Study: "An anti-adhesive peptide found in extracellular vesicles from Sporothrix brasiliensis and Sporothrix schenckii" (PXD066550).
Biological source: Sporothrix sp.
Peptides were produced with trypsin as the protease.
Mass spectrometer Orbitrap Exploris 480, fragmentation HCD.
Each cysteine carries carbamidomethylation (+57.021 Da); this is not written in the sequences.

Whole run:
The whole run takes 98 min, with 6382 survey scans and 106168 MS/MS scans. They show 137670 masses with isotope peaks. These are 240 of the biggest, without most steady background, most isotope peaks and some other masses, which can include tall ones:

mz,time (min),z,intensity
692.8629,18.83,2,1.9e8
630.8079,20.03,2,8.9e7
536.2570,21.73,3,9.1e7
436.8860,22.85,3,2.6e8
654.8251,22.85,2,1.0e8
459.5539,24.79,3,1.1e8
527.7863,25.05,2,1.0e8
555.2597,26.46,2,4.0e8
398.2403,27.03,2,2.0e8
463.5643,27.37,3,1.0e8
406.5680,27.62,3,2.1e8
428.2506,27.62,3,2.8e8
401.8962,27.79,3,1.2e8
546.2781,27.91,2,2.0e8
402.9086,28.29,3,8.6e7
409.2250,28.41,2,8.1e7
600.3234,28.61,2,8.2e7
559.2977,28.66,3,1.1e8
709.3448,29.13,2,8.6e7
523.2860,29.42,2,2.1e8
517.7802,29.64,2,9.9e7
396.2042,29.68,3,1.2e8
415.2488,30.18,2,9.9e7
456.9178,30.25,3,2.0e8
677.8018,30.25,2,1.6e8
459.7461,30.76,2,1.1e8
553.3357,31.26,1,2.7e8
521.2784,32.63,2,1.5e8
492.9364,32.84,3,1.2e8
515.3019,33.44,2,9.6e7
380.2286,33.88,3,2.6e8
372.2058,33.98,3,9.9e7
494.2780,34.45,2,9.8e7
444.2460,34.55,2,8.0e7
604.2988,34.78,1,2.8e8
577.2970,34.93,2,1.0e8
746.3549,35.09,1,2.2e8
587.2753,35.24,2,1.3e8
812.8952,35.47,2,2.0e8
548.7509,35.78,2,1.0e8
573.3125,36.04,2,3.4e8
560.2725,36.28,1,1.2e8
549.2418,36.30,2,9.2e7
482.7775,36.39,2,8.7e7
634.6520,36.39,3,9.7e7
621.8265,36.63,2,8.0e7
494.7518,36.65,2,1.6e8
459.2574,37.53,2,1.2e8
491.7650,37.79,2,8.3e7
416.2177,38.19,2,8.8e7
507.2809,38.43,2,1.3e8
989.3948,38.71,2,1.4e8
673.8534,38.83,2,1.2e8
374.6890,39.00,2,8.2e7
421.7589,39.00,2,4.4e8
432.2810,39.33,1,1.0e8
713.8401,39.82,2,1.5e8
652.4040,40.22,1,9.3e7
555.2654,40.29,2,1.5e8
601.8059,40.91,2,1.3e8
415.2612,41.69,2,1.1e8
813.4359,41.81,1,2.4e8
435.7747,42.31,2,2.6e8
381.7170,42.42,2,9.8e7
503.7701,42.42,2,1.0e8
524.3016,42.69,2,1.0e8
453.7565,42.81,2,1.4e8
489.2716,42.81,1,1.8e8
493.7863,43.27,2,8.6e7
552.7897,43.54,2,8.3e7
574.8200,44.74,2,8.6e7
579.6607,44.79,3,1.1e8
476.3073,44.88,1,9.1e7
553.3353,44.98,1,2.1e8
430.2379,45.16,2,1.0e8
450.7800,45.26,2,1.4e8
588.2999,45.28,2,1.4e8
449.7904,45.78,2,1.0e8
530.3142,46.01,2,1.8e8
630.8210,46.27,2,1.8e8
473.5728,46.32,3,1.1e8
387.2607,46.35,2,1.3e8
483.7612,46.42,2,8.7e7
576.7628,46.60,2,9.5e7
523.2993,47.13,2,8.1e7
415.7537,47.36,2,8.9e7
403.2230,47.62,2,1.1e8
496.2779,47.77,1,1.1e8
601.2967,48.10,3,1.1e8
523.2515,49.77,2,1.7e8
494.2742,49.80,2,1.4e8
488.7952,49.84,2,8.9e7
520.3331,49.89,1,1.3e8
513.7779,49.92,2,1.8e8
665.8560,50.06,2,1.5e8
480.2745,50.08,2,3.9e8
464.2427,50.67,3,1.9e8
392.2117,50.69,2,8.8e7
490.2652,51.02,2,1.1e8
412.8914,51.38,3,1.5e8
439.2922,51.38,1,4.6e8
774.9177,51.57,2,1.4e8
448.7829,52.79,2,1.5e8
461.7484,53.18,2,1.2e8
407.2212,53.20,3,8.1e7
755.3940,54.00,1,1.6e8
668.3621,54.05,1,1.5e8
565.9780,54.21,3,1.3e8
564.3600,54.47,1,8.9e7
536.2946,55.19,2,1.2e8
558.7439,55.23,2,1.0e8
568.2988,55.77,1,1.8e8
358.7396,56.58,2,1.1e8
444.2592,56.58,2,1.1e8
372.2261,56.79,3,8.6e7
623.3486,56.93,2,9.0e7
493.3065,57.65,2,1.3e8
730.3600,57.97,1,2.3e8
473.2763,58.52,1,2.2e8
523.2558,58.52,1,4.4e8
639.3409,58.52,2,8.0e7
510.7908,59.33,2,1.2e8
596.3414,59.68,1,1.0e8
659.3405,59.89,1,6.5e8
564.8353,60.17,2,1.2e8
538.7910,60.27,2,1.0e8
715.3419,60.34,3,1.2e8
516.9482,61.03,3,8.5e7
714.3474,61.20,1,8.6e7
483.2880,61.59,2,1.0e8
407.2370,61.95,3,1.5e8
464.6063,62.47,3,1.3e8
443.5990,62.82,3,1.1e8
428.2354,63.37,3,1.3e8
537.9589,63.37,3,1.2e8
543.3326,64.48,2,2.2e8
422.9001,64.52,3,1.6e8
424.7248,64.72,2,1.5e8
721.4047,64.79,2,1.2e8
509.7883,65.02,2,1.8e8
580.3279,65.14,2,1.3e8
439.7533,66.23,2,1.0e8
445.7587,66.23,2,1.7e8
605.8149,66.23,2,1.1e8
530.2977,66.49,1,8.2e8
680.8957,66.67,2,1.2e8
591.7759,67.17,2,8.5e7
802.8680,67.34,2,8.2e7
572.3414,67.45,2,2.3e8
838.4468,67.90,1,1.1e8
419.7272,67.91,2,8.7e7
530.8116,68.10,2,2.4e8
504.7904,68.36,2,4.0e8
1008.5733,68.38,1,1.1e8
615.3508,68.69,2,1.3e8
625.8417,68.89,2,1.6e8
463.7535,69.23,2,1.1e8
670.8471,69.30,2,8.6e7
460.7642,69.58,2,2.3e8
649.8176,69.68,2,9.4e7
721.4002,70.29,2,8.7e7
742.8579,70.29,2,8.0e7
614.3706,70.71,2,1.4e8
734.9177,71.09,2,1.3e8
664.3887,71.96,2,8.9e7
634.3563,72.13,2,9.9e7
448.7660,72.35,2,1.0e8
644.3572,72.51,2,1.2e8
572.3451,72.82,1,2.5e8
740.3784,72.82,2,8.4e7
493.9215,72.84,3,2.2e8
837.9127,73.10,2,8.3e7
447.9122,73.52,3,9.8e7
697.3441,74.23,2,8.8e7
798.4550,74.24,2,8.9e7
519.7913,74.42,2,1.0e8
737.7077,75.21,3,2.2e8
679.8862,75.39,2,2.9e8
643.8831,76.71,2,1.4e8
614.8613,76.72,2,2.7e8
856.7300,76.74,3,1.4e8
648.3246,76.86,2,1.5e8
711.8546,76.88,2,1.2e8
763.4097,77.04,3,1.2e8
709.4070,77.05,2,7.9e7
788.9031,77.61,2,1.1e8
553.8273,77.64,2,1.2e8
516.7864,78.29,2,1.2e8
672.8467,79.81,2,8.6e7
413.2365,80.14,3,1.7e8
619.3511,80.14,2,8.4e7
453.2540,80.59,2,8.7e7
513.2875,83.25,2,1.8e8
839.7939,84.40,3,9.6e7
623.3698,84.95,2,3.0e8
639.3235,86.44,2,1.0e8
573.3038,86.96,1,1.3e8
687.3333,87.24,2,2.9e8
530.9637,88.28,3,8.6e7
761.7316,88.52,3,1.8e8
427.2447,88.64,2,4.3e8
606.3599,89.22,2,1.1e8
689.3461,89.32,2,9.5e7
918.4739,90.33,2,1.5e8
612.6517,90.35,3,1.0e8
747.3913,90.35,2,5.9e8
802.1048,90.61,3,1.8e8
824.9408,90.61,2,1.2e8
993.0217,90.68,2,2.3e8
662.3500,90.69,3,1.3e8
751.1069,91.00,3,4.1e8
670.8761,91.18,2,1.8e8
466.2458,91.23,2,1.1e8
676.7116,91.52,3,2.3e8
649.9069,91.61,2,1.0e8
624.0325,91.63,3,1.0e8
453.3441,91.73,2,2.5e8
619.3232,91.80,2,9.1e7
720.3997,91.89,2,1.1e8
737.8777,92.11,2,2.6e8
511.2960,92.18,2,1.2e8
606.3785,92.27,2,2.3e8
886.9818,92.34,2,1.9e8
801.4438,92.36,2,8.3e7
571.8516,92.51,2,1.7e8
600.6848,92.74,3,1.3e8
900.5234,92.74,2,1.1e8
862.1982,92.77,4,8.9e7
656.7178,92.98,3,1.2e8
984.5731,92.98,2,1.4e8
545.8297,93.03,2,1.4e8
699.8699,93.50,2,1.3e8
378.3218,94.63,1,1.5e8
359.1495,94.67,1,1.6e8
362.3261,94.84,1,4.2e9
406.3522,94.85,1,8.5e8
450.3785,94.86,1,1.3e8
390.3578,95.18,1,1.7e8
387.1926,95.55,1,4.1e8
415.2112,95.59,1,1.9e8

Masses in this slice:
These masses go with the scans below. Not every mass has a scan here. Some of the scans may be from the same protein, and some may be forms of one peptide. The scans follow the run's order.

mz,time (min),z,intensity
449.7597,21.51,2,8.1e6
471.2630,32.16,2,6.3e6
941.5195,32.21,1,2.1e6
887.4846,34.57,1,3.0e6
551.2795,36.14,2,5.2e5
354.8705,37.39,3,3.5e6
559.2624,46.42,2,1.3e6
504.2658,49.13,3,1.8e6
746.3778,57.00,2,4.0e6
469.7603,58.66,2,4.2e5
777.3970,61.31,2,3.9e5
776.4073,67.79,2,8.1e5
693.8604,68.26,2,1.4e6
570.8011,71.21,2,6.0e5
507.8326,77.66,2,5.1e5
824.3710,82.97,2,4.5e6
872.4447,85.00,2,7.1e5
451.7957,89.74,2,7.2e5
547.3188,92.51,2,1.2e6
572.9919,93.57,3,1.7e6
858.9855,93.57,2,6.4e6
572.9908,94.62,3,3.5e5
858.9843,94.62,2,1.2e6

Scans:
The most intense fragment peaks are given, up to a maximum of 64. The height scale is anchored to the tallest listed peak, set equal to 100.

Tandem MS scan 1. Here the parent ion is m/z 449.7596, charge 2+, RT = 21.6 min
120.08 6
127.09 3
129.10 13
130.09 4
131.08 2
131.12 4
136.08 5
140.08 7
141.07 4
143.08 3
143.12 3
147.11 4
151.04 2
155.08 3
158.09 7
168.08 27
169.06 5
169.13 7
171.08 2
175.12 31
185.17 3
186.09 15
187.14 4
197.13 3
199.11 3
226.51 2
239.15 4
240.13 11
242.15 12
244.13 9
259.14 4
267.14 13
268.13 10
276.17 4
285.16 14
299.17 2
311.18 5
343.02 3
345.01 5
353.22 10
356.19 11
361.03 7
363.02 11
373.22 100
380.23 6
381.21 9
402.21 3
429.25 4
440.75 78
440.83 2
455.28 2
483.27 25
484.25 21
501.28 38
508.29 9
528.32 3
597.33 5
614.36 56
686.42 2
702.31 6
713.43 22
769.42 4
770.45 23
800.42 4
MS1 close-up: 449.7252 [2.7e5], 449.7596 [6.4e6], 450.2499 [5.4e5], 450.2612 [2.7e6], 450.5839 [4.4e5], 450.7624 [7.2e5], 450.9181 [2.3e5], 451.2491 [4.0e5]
Possible sequences: {"QGVLQPTR": 0.99}
From: 40S ribosomal protein S6 (RPS6, A0ABP0B6W6, Sporothrix eucalyptigena)
What each peak is:
175.12 → y1
276.17 → y2
373.22 → y3
501.28 → y4
614.36 → y5
713.43 → y6
770.45 → y7
186.09 → b2
285.16 → b3
259.14 → y2-NH3
356.19 → y3-NH3
483.27 → y4-H2O
484.25 → y4-NH3
597.33 → y5-NH3
299.17 → y5-NH3^2
168.08 → b2-H2O
169.06 → b2-NH3
267.14 → b3-H2O
268.13 → b3-NH3
380.23 → b4-H2O
381.21 → b4-NH3
508.29 → b5-H2O
158.09 → a2
440.75 → p-H2O^2
199.11 → PT internal
242.15 → LQ internal

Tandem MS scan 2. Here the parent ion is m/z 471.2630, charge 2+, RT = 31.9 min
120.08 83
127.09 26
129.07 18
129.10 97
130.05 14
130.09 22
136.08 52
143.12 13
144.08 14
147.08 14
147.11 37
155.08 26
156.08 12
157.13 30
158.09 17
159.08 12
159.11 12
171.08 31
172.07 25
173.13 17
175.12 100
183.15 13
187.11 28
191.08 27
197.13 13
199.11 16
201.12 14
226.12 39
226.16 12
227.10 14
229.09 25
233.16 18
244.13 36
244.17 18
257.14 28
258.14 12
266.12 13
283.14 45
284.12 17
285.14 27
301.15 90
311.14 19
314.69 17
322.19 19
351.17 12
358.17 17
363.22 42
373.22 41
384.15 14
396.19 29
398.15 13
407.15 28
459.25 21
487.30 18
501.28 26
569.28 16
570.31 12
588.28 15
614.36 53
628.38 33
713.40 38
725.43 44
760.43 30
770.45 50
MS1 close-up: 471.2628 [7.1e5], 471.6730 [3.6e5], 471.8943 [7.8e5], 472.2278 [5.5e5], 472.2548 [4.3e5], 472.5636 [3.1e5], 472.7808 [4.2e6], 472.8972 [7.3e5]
Compared with scan 1, this peptide measures about 43.01 Da heavier. Recurring here: scan 1's y1, y3, y4, y5 and y7. Shifted by that mass: that scan's b2 to 229.09.
Possible sequences: {"[Carbamyl]-QGVLQPTR": 0.85}
From: 40S ribosomal protein S6 (RPS6, A0ABP0B6W6, Sporothrix eucalyptigena)
What each peak is:
175.12 → y1
373.22 → y3
501.28 → y4
614.36 → y5
770.45 → y7
172.07 → b1
229.09 → b2
158.09 → y1-NH3
311.14 → b3-NH3
144.08 → a1

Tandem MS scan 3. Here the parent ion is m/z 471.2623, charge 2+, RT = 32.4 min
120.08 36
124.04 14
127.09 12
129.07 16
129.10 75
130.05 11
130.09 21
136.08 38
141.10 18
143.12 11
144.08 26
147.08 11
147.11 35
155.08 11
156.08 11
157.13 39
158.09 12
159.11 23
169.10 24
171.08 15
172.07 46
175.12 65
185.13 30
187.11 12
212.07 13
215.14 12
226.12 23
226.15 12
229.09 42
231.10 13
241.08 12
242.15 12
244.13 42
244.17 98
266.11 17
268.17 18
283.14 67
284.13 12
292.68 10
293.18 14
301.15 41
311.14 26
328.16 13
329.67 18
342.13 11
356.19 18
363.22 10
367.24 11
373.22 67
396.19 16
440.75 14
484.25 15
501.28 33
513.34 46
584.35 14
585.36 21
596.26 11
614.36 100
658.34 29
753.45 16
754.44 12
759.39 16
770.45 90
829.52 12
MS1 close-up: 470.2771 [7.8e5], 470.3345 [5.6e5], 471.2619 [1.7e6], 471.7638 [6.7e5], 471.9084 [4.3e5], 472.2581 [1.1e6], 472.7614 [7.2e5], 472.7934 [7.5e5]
Same precursor as scan 2. Recurring here: scan 2's b1, b2, y1, y3, y4, y5 and y7.
Possible sequences: {"[Carbamyl]-QGVLQPTR": 0.90}
From: 40S ribosomal protein S6 (RPS6, A0ABP0B6W6, Sporothrix eucalyptigena)
What each peak is:
175.12 → y1
373.22 → y3
501.28 → y4
614.36 → y5
770.45 → y7
172.07 → b1
229.09 → b2
328.16 → b3
158.09 → y1-NH3
356.19 → y3-NH3
484.25 → y4-NH3
212.07 → b2-NH3
311.14 → b3-NH3
144.08 → a1

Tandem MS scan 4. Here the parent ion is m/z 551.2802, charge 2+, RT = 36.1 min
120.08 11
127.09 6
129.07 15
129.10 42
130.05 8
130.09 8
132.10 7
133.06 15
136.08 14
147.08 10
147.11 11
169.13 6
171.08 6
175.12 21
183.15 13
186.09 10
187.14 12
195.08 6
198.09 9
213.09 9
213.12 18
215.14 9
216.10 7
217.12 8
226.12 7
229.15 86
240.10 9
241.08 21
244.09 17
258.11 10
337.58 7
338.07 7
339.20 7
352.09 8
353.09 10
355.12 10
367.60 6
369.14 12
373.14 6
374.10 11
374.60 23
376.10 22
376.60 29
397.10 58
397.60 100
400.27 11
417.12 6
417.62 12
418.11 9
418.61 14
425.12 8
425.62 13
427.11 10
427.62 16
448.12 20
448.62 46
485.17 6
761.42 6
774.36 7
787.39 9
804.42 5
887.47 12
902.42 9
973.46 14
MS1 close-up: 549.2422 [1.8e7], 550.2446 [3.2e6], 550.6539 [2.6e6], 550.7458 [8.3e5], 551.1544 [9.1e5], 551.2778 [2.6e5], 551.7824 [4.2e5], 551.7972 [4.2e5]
Possible sequences: {"KAQTYFGMR": 0.85}
From: Hsp90 cochaperone (STI1, A0ABP0CB78, Sporothrix eucalyptigena)
What each peak is:
175.12 → y1
774.36 → y6
902.42 → y7
973.46 → y8
120.08 → imm(F)
136.08 → imm(Y)

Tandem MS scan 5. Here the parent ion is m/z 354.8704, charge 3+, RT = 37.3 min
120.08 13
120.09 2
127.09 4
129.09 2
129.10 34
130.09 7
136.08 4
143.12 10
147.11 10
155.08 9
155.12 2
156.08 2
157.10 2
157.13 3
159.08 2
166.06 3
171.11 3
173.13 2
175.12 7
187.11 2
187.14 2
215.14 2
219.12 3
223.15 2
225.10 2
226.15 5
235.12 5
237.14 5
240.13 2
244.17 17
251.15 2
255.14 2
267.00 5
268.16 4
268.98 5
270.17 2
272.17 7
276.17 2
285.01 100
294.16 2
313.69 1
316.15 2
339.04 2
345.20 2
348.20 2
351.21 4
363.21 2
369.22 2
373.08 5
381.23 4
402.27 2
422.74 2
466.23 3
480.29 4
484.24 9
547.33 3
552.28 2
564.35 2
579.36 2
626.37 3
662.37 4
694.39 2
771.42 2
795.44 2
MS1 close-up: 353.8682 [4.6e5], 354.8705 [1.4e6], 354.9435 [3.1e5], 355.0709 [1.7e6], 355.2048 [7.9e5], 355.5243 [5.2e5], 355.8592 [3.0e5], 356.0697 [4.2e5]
Possible sequences: {"PGLTDVVHPK": 0.99}
From: 40S ribosomal protein S6 (RPS6, A0ABP0B6W6, Sporothrix eucalyptigena)
What each peak is:
147.11 → y1
244.17 → y2
381.23 → y3
480.29 → y4
579.36 → y5
694.39 → y6
795.44 → y7
155.08 → b2
268.16 → b3
369.22 → b4
484.24 → b5
129.10 → y1-H2O
130.09 → y1-NH3
226.15 → y2-H2O
363.21 → y3-H2O
351.21 → b4-H2O
466.23 → b5-H2O
127.09 → a2

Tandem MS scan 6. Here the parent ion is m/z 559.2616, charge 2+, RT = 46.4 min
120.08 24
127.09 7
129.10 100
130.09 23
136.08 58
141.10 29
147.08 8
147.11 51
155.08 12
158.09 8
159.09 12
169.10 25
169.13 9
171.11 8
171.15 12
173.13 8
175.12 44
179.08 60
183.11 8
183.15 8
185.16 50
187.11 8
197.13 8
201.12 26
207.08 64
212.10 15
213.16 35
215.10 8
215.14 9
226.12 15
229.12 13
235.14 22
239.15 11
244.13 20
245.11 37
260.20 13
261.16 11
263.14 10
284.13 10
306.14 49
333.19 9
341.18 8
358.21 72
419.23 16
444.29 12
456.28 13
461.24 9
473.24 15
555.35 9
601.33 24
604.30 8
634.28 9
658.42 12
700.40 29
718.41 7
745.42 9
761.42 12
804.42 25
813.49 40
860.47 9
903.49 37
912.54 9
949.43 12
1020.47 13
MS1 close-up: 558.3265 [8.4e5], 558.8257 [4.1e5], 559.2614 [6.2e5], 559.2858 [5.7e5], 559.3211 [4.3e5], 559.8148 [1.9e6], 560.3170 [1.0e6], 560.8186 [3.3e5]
Possible sequences: {"PADSLGDEWK": 0.85}
From: 40S ribosomal protein S6 (RPS6, A0ABP0B6W6, Sporothrix eucalyptigena)
What each peak is:
147.11 → y1
333.19 → y2
634.28 → y5
949.43 → y8
1020.47 → y9
169.10 → b2
284.13 → b3
129.10 → y1-H2O
130.09 → y1-NH3
141.10 → a2
159.09 → imm(W)

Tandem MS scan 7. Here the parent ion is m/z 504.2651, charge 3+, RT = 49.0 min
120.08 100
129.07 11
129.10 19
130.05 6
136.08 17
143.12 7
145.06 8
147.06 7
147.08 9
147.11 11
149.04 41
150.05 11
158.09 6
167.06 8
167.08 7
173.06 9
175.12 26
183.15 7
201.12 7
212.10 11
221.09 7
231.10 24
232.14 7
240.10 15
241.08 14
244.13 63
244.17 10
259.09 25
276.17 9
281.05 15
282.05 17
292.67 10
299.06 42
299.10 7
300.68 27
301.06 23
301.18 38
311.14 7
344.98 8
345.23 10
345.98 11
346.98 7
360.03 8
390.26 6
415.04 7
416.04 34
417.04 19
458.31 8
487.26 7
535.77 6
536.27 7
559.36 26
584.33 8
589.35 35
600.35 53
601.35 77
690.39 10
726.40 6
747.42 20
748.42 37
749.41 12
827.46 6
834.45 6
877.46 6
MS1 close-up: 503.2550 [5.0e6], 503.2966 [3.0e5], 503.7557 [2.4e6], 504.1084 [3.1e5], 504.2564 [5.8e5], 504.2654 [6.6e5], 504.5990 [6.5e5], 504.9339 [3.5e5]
Possible sequences: {"QQAINETHPFGIR": 0.99}
From: Ca2+:H+ antiporter (SEUCBS140593_000090, A0ABP0AML8, Sporothrix eucalyptigena)
What each peak is:
175.12 → y1
345.23 → y3
589.35 → y5
726.40 → y6
827.46 → y7
535.77 → y9^2
158.09 → y1-NH3
240.10 → b2-NH3
311.14 → b3-NH3
120.08 → imm(F)
536.27 → y9^2 13C

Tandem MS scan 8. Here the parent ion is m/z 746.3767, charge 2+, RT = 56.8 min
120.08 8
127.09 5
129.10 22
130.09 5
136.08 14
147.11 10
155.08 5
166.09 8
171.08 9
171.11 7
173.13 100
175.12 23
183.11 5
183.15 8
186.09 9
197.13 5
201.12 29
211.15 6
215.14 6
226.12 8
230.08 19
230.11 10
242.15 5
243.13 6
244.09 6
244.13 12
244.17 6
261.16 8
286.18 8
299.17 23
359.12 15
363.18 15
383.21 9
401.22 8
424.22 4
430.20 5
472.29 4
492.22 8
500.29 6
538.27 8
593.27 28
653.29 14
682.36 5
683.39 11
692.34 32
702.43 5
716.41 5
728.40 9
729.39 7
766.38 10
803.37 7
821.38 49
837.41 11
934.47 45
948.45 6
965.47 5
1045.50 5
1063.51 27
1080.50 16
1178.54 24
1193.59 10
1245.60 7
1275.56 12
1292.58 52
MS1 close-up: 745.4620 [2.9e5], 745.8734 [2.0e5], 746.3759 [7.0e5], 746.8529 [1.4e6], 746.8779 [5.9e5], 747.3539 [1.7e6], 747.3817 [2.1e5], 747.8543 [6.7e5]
Possible sequences: {"LGQLDQAIDNYNK": 0.99}
From: Hsp90 cochaperone (STI1, A0ABP0CB78, Sporothrix eucalyptigena)
What each peak is:
147.11 → y1
261.16 → y2
424.22 → y3
538.27 → y4
653.29 → y5
766.38 → y6
837.41 → y7
965.47 → y8
1080.50 → y9
1193.59 → y10
171.11 → b2
299.17 → b3
129.10 → y1-H2O
130.09 → y1-NH3
244.13 → y2-NH3
948.45 → y8-NH3
136.08 → imm(Y)
Further peaks fit a co-eluting peptide: TVNDELEVTEGMR, 2+, precursor 746.85. Ions: y1 175.12, b2 201.12, y3 363.18, y4 492.22, y5 593.27, y6 692.34, y7 821.38, y8 934.47, y9 1063.51, y10 1178.54, y11 1292.58

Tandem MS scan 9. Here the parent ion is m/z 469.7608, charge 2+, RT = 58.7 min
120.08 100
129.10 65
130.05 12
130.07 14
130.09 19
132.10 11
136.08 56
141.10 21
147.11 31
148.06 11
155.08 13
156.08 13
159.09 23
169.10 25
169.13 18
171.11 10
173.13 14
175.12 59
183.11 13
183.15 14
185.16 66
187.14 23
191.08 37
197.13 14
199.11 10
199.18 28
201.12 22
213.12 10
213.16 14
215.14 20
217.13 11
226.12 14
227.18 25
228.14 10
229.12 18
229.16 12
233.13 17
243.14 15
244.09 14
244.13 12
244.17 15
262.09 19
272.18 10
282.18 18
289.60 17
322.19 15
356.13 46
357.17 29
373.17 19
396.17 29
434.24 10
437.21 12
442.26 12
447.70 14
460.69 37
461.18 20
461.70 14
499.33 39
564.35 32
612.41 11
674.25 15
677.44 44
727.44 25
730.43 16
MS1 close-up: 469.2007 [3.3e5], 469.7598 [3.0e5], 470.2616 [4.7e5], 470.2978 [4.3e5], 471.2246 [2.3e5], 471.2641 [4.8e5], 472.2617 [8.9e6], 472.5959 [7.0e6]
Possible sequences: {"TCLYLIR": 0.85}
From: Uncharacterized protein (SEUCBS140593_000481, A0ABP0AQ54, Sporothrix eucalyptigena)
What each peak is:
175.12 → y1
564.35 → y4
677.44 → y5
262.09 → b2
136.08 → imm(Y)

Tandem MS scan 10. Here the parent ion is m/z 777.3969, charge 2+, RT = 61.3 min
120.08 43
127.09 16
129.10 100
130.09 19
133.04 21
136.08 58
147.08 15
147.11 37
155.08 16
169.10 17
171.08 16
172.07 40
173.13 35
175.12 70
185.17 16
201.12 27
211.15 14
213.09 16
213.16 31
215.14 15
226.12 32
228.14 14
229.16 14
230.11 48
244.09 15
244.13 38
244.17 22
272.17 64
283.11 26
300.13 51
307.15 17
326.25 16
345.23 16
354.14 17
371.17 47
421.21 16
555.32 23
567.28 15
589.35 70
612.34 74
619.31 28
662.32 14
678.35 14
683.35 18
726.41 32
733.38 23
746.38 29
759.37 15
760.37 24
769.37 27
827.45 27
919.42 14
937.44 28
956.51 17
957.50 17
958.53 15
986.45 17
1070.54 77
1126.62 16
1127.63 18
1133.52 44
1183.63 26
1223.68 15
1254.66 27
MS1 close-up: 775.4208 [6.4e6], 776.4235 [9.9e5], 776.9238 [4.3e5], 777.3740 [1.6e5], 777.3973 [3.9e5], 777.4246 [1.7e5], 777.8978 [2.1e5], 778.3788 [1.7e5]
Relative to scan 7, the neutral mass is about 43.01 Da heavier. Recurring here: that scan's y1, y3, y5, y6 and y7.
Possible sequences: {"[Carbamyl]-QQAINETHPFGIR": 0.90}
From: Ca2+:H+ antiporter (SEUCBS140593_000090, A0ABP0AML8, Sporothrix eucalyptigena)
What each peak is:
175.12 → y1
345.23 → y3
589.35 → y5
726.41 → y6
827.45 → y7
956.51 → y8
1070.54 → y9
1183.63 → y10
1254.66 → y11
172.07 → b1
300.13 → b2
371.17 → b3
683.35 → y12-NH3^2
283.11 → b2-NH3
354.14 → b3-NH3
120.08 → imm(F)

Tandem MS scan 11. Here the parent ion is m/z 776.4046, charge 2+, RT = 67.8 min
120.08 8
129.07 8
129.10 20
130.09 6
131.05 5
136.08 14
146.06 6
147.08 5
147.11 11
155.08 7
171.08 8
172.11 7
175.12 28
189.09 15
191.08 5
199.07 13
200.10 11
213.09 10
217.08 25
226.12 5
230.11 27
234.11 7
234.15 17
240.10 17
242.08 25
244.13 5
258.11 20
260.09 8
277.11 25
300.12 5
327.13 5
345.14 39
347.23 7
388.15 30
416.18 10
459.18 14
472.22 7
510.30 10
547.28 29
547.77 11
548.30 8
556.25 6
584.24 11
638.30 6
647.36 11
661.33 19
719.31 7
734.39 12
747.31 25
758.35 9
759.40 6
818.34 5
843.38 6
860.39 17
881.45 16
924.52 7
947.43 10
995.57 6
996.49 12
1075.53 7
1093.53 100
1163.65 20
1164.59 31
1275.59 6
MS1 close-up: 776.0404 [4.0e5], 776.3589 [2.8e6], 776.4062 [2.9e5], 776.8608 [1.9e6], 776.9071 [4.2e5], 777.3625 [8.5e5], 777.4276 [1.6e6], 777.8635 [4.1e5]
Possible sequences: {"TSEAPAAYALTSTIR": 0.85}
From: Uncharacterized protein (SEUCBS140593_000481, A0ABP0AQ54, Sporothrix eucalyptigena)
What each peak is:
175.12 → y1
924.52 → y8
1163.65 → y11
189.09 → b2
171.08 → b2-H2O
300.12 → b3-H2O
136.08 → imm(Y)

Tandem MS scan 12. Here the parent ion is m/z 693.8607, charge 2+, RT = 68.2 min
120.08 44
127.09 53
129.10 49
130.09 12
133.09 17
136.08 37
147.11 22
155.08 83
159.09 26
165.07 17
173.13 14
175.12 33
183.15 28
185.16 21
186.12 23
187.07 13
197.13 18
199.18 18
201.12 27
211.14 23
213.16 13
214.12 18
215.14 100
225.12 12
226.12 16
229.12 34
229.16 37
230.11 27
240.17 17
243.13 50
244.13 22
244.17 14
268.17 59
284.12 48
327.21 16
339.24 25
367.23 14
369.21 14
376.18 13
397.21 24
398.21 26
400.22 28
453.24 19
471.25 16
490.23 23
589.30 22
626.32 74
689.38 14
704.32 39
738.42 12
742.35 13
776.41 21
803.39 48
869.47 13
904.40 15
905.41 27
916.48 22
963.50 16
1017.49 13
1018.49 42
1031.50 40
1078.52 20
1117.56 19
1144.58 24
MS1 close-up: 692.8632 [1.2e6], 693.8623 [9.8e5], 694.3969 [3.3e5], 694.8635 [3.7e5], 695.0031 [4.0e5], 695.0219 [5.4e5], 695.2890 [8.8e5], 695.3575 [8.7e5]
Possible sequences: {"EIIDIVDVNGDGK": 0.99}
From: a variant or close relative of Mitochondrial thiamine pyrophosphate carrier 1 (SEUCBS140593_002352, A0ABP0B5Q3, Sporothrix eucalyptigena)
What each peak is:
147.11 → y1
376.18 → y4
490.23 → y5
589.30 → y6
704.32 → y7
803.39 → y8
916.48 → y9
1031.50 → y10
1144.58 → y11
243.13 → b2
471.25 → b4
129.10 → y1-H2O
130.09 → y1-NH3
186.12 → y2-H2O
225.12 → b2-H2O
453.24 → b4-H2O
215.14 → a2

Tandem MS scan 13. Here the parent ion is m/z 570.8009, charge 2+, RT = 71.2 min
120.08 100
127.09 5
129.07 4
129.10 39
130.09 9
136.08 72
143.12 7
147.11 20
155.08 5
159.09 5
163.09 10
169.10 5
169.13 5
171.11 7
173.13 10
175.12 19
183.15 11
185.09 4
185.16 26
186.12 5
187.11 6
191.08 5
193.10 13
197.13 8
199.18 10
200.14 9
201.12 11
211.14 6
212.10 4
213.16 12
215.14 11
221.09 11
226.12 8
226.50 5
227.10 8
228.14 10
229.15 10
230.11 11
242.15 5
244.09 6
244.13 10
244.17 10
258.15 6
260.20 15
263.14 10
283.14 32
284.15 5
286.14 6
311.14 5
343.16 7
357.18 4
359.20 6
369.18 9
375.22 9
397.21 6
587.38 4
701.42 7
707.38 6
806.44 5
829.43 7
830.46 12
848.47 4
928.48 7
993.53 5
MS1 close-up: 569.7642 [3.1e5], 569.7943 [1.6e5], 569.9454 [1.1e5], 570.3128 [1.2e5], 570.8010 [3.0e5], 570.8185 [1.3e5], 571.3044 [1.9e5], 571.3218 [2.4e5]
Possible sequences: {"FYENLVDLK": 0.99}
From: mRNA decay protein (NMD2, A0ABP0B856, Sporothrix eucalyptigena)
What each peak is:
147.11 → y1
260.20 → y2
375.22 → y3
587.38 → y5
701.42 → y6
830.46 → y7
993.53 → y8
311.14 → b2
129.10 → y1-H2O
130.09 → y1-NH3
283.14 → a2
357.18 → ENL internal
120.08 → imm(F)
136.08 → imm(Y)

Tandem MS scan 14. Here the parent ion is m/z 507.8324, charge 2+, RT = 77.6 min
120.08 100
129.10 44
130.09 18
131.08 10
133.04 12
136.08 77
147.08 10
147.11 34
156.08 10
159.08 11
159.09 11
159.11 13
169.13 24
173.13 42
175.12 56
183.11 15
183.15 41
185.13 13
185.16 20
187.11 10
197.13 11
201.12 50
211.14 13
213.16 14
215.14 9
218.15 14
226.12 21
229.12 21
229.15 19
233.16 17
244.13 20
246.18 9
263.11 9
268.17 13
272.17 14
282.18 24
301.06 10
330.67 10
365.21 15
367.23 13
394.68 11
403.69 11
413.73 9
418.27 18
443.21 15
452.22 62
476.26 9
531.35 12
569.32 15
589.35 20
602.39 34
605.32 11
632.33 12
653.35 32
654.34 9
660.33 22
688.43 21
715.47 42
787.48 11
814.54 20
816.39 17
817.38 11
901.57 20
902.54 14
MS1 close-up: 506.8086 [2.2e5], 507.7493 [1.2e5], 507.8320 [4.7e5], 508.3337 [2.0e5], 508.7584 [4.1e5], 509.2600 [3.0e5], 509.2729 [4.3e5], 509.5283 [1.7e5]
Possible sequences: {"LSVLALSIAK": 0.99}
From: 40S ribosomal protein S6 (RPS6, A0ABP0B6W6, Sporothrix eucalyptigena)
What each peak is:
147.11 → y1
218.15 → y2
418.27 → y4
531.35 → y5
602.39 → y6
715.47 → y7
814.54 → y8
901.57 → y9
201.12 → b2
129.10 → y1-H2O
130.09 → y1-NH3
183.11 → b2-H2O
282.18 → b3-H2O
173.13 → a2

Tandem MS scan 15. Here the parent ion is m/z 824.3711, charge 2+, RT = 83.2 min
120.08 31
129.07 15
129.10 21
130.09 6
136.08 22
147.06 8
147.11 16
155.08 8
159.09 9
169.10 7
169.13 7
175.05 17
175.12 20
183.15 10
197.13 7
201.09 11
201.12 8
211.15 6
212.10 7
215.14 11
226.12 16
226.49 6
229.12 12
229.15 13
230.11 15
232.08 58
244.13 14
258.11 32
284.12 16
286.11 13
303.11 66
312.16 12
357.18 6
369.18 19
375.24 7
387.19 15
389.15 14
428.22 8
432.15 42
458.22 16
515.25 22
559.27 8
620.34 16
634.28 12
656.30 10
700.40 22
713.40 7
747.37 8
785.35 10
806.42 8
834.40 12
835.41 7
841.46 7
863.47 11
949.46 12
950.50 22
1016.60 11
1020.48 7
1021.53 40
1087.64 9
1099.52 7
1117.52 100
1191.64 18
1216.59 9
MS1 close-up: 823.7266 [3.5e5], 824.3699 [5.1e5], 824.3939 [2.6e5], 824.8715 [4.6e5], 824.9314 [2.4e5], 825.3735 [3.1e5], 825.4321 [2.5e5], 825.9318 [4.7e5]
Possible sequences: {"[Carbamyl]-MGAEVPADSLGDEWK": 0.90}
From: 40S ribosomal protein S6 (RPS6, A0ABP0B6W6, Sporothrix eucalyptigena)
What each peak is:
147.11 → y1
634.28 → y5
747.37 → y6
834.40 → y7
1117.52 → y10
559.27 → y10^2
1216.59 → y11
175.05 → b1
232.08 → b2
303.11 → b3
432.15 → b4
129.10 → y1-H2O
130.09 → y1-NH3
147.06 → a1
258.11 → GAE internal
284.12 → PAD internal
357.18 → GAEV internal
387.19 → ADSL internal
159.09 → imm(W)

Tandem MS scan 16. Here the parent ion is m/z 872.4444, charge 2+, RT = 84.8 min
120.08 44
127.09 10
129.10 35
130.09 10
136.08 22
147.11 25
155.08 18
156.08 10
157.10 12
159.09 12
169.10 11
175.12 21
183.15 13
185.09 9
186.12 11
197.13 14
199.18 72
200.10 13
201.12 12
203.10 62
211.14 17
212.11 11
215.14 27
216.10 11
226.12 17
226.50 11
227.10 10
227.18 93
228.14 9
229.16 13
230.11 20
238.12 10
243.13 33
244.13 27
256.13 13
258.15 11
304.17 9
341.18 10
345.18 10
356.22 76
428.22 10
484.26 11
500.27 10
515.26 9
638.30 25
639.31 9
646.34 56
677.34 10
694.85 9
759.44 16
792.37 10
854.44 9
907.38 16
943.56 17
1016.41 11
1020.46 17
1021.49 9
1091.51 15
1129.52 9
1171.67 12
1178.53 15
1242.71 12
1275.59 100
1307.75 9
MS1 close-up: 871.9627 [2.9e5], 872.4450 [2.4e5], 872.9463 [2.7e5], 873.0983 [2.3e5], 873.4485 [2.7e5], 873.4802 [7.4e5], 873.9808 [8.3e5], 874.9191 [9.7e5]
Possible sequences: {"LLELPSALDDCDAAIK": 0.99}
From: Hsp90 cochaperone (STI1, A0ABP0CB78, Sporothrix eucalyptigena)
What each peak is:
147.11 → y1
677.34 → y6
907.38 → y8
1020.46 → y9
1091.51 → y10
1178.53 → y11
1275.59 → y12
638.30 → y12^2
227.18 → b2
356.22 → b3
129.10 → y1-H2O
130.09 → y1-NH3
500.27 → y5-NH3
199.18 → a2
238.12 → PSA-H2O internal
256.13 → PSA internal

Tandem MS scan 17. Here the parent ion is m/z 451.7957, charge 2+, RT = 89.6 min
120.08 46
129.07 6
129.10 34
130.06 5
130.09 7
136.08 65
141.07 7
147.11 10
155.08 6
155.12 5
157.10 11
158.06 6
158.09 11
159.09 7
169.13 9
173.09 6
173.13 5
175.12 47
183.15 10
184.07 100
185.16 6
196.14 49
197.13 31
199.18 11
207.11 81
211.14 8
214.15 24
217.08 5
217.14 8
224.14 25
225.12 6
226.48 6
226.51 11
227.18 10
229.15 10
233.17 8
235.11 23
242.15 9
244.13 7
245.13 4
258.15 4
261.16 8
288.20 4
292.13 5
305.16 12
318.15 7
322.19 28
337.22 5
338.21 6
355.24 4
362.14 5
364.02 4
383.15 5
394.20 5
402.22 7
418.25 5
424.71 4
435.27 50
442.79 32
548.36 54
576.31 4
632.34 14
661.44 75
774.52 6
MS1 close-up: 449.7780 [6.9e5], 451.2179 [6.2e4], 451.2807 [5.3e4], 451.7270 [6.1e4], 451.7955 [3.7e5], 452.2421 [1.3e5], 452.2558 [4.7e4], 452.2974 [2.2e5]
Possible sequences: {"QLLLLFR": 0.99}
From: Mitochondrial thiamine pyrophosphate carrier 1 (SEUCBS140593_002352, A0ABP0B5Q3, Sporothrix eucalyptigena)
What each peak is:
175.12 → y1
322.19 → y2
435.27 → y3
548.36 → y4
661.44 → y5
774.52 → y6
242.15 → b2
158.09 → y1-NH3
305.16 → y2-NH3
224.14 → b2-H2O
225.12 → b2-NH3
337.22 → b3-H2O
214.15 → a2
442.79 → p-H2O^2
199.18 → LL-CO internal
227.18 → LL internal
233.17 → LF-CO internal
261.16 → LF internal
120.08 → imm(F)

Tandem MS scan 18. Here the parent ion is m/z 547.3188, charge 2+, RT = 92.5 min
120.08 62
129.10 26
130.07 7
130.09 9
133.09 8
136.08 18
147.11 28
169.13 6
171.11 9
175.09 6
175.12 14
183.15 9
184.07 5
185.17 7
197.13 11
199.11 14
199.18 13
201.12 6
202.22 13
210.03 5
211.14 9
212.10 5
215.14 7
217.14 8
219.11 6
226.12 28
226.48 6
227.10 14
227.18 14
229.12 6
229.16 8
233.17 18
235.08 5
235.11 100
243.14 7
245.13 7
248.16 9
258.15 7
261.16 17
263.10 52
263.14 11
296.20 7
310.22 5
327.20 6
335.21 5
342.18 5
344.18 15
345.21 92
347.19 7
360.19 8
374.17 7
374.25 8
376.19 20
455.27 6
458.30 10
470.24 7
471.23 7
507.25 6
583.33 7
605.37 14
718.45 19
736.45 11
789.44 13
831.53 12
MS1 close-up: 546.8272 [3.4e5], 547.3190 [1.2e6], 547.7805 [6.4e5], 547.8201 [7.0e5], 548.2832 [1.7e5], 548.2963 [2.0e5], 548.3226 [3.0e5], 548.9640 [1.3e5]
Possible sequences: {"DFLLFIPTK": 0.99}
From: Mitochondrial thiamine pyrophosphate carrier 1 (SEUCBS140593_002352, A0ABP0B5Q3, Sporothrix eucalyptigena)
What each peak is:
147.11 → y1
248.16 → y2
345.21 → y3
458.30 → y4
605.37 → y5
718.45 → y6
831.53 → y7
263.10 → b2
376.19 → b3
129.10 → y1-H2O
130.09 → y1-NH3
327.20 → y3-H2O
235.11 → a2
171.11 → PT-CO internal
183.15 → IP-CO internal
199.11 → PT internal
199.18 → LL-CO internal
211.14 → IP internal
227.18 → LL internal
233.17 → FL-CO internal
261.16 → FL internal
374.25 → FLL internal
120.08 → imm(F)

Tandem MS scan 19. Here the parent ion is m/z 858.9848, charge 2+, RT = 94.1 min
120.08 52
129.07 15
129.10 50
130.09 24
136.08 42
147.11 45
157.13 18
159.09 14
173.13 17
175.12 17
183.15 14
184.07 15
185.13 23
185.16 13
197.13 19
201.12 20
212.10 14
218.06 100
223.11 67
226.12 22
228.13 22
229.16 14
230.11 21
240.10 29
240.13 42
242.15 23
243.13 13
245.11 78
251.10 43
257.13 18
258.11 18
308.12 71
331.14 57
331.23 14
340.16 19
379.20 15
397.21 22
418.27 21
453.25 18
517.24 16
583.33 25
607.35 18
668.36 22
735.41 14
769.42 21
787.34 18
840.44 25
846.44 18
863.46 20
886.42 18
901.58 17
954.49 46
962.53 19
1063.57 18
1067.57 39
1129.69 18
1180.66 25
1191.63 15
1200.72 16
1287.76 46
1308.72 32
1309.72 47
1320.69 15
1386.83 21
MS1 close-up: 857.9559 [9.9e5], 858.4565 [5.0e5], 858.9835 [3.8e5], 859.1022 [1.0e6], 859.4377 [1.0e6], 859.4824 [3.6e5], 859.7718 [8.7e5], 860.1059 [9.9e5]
Relative to scan 14, this peptide measures about 702.30 Da heavier. Shared peaks include that scan's y1, y4 and y9.
Possible sequences: {"GCIVSADLSVLALSIAK": 0.99}
From: 40S ribosomal protein S6 (RPS6, A0ABP0B6W6, Sporothrix eucalyptigena)
What each peak is:
147.11 → y1
331.23 → y3
418.27 → y4
901.58 → y9
1129.69 → y11
1200.72 → y12
1287.76 → y13
1386.83 → y14
218.06 → b2
331.14 → b3
517.24 → b5
129.10 → y1-H2O
130.09 → y1-NH3
201.12 → y2-NH3
Further peaks fit a co-eluting peptide: SYGVGALINATGTLSYK, 2+, precursor 857.96. Ions: b2 251.10, b3 308.12, y3 397.21, y6 668.36, y8 840.44, y9 954.49, y10 1067.57, y11 1180.66, y13 1308.72

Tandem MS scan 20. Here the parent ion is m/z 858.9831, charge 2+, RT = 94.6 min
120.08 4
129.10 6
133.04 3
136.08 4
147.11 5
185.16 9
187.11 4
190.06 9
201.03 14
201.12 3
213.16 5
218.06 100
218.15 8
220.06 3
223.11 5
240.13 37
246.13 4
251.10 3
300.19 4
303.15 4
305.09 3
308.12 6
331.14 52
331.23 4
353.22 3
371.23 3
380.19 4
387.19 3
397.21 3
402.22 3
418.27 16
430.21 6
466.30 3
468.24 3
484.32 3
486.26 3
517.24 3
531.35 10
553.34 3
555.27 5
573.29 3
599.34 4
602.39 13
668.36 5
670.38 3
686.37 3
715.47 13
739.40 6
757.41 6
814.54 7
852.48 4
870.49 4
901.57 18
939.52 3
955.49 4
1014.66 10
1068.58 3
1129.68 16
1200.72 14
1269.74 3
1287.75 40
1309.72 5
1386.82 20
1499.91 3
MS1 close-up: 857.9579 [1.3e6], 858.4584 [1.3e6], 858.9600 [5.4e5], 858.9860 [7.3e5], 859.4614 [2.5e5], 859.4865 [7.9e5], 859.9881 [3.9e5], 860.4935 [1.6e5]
Same precursor as scan 19. The peaks in common include that scan's y1, y3, y4, y9, y11, y12, y13 and y14.
Possible sequences: {"GCIVSADLSVLALSIAK": 0.99}
From: 40S ribosomal protein S6 (RPS6, A0ABP0B6W6, Sporothrix eucalyptigena)
What each peak is:
147.11 → y1
218.15 → y2
331.23 → y3
418.27 → y4
531.35 → y5
602.39 → y6
715.47 → y7
814.54 → y8
901.57 → y9
1014.66 → y10
1129.68 → y11
1200.72 → y12
1287.75 → y13
1386.82 → y14
1499.91 → y15
218.06 → b2
331.14 → b3
430.21 → b4
517.24 → b5
129.10 → y1-H2O
201.12 → y2-NH3
1269.74 → y13-H2O
190.06 → a2
303.15 → a3
402.22 → a4
185.16 → IV-CO internal
187.11 → VS internal
213.16 → IV internal
300.19 → IVS internal
371.23 → IVSA internal
387.19 → SADL internal
133.04 → imm(C(cam))

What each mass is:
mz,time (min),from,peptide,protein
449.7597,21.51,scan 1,QGVLQPTR,RPS6
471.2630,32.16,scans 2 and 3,[Carbamyl]-QGVLQPTR,RPS6
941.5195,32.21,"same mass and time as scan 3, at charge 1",[Carbamyl]-QGVLQPTR,RPS6
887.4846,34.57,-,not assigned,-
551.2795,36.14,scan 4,KAQTYFGMR,STI1
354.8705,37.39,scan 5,PGLTDVVHPK,RPS6
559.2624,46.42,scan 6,PADSLGDEWK,RPS6
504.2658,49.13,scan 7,QQAINETHPFGIR,Ca2+:H+ antiporter (A0ABP0AML8)
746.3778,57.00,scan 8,LGQLDQAIDNYNK,STI1
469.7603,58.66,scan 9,TCLYLIR,Uncharacterized protein (A0ABP0AQ54)
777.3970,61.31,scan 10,[Carbamyl]-QQAINETHPFGIR,Ca2+:H+ antiporter (A0ABP0AML8)
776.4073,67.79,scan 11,TSEAPAAYALTSTIR,Uncharacterized protein (A0ABP0AQ54)
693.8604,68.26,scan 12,EIIDIVDVNGDGK,a variant or close relative of Mitochondrial thiamine pyrophosphate carrier 1 (A0ABP0B5Q3)
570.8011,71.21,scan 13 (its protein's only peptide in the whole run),FYENLVDLK,NMD2 (rests on one peptide)
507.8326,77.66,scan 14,LSVLALSIAK,RPS6
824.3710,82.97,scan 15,[Carbamyl]-MGAEVPADSLGDEWK,RPS6
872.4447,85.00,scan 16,LLELPSALDDCDAAIK,STI1
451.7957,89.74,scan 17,QLLLLFR,Mitochondrial thiamine pyrophosphate carrier 1 (A0ABP0B5Q3)
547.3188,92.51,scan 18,DFLLFIPTK,Mitochondrial thiamine pyrophosphate carrier 1 (A0ABP0B5Q3)
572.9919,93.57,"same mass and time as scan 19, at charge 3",GCIVSADLSVLALSIAK,RPS6
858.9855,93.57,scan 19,GCIVSADLSVLALSIAK,RPS6
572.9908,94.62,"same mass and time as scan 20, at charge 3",GCIVSADLSVLALSIAK,RPS6
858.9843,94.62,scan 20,GCIVSADLSVLALSIAK,RPS6

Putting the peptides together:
- Scans 1, 2, 3, 5, 6, 14, 15, 19 and 20: 6 peptides of 40S ribosomal protein S6 (RPS6, A0ABP0B6W6, Sporothrix eucalyptigena). These scans cover residues 32-46, 65-72, 99-115 and 122-131 of its 238 residues.
- Scans 4, 8 and 16: 3 peptides of Hsp90 cochaperone (STI1, A0ABP0CB78, Sporothrix eucalyptigena). These scans cover residues 358-370, 452-467 and 479-487 of its 597 residues.
- Scans 9 and 11: 2 peptides of Uncharacterized protein (SEUCBS140593_000481, A0ABP0AQ54, Sporothrix eucalyptigena). These scans cover residues 93-107 and 328-334 of its 442 residues.
- Scans 12, 17 and 18: 3 peptides of Mitochondrial thiamine pyrophosphate carrier 1 (SEUCBS140593_002352, A0ABP0B5Q3, Sporothrix eucalyptigena) or of its close relatives.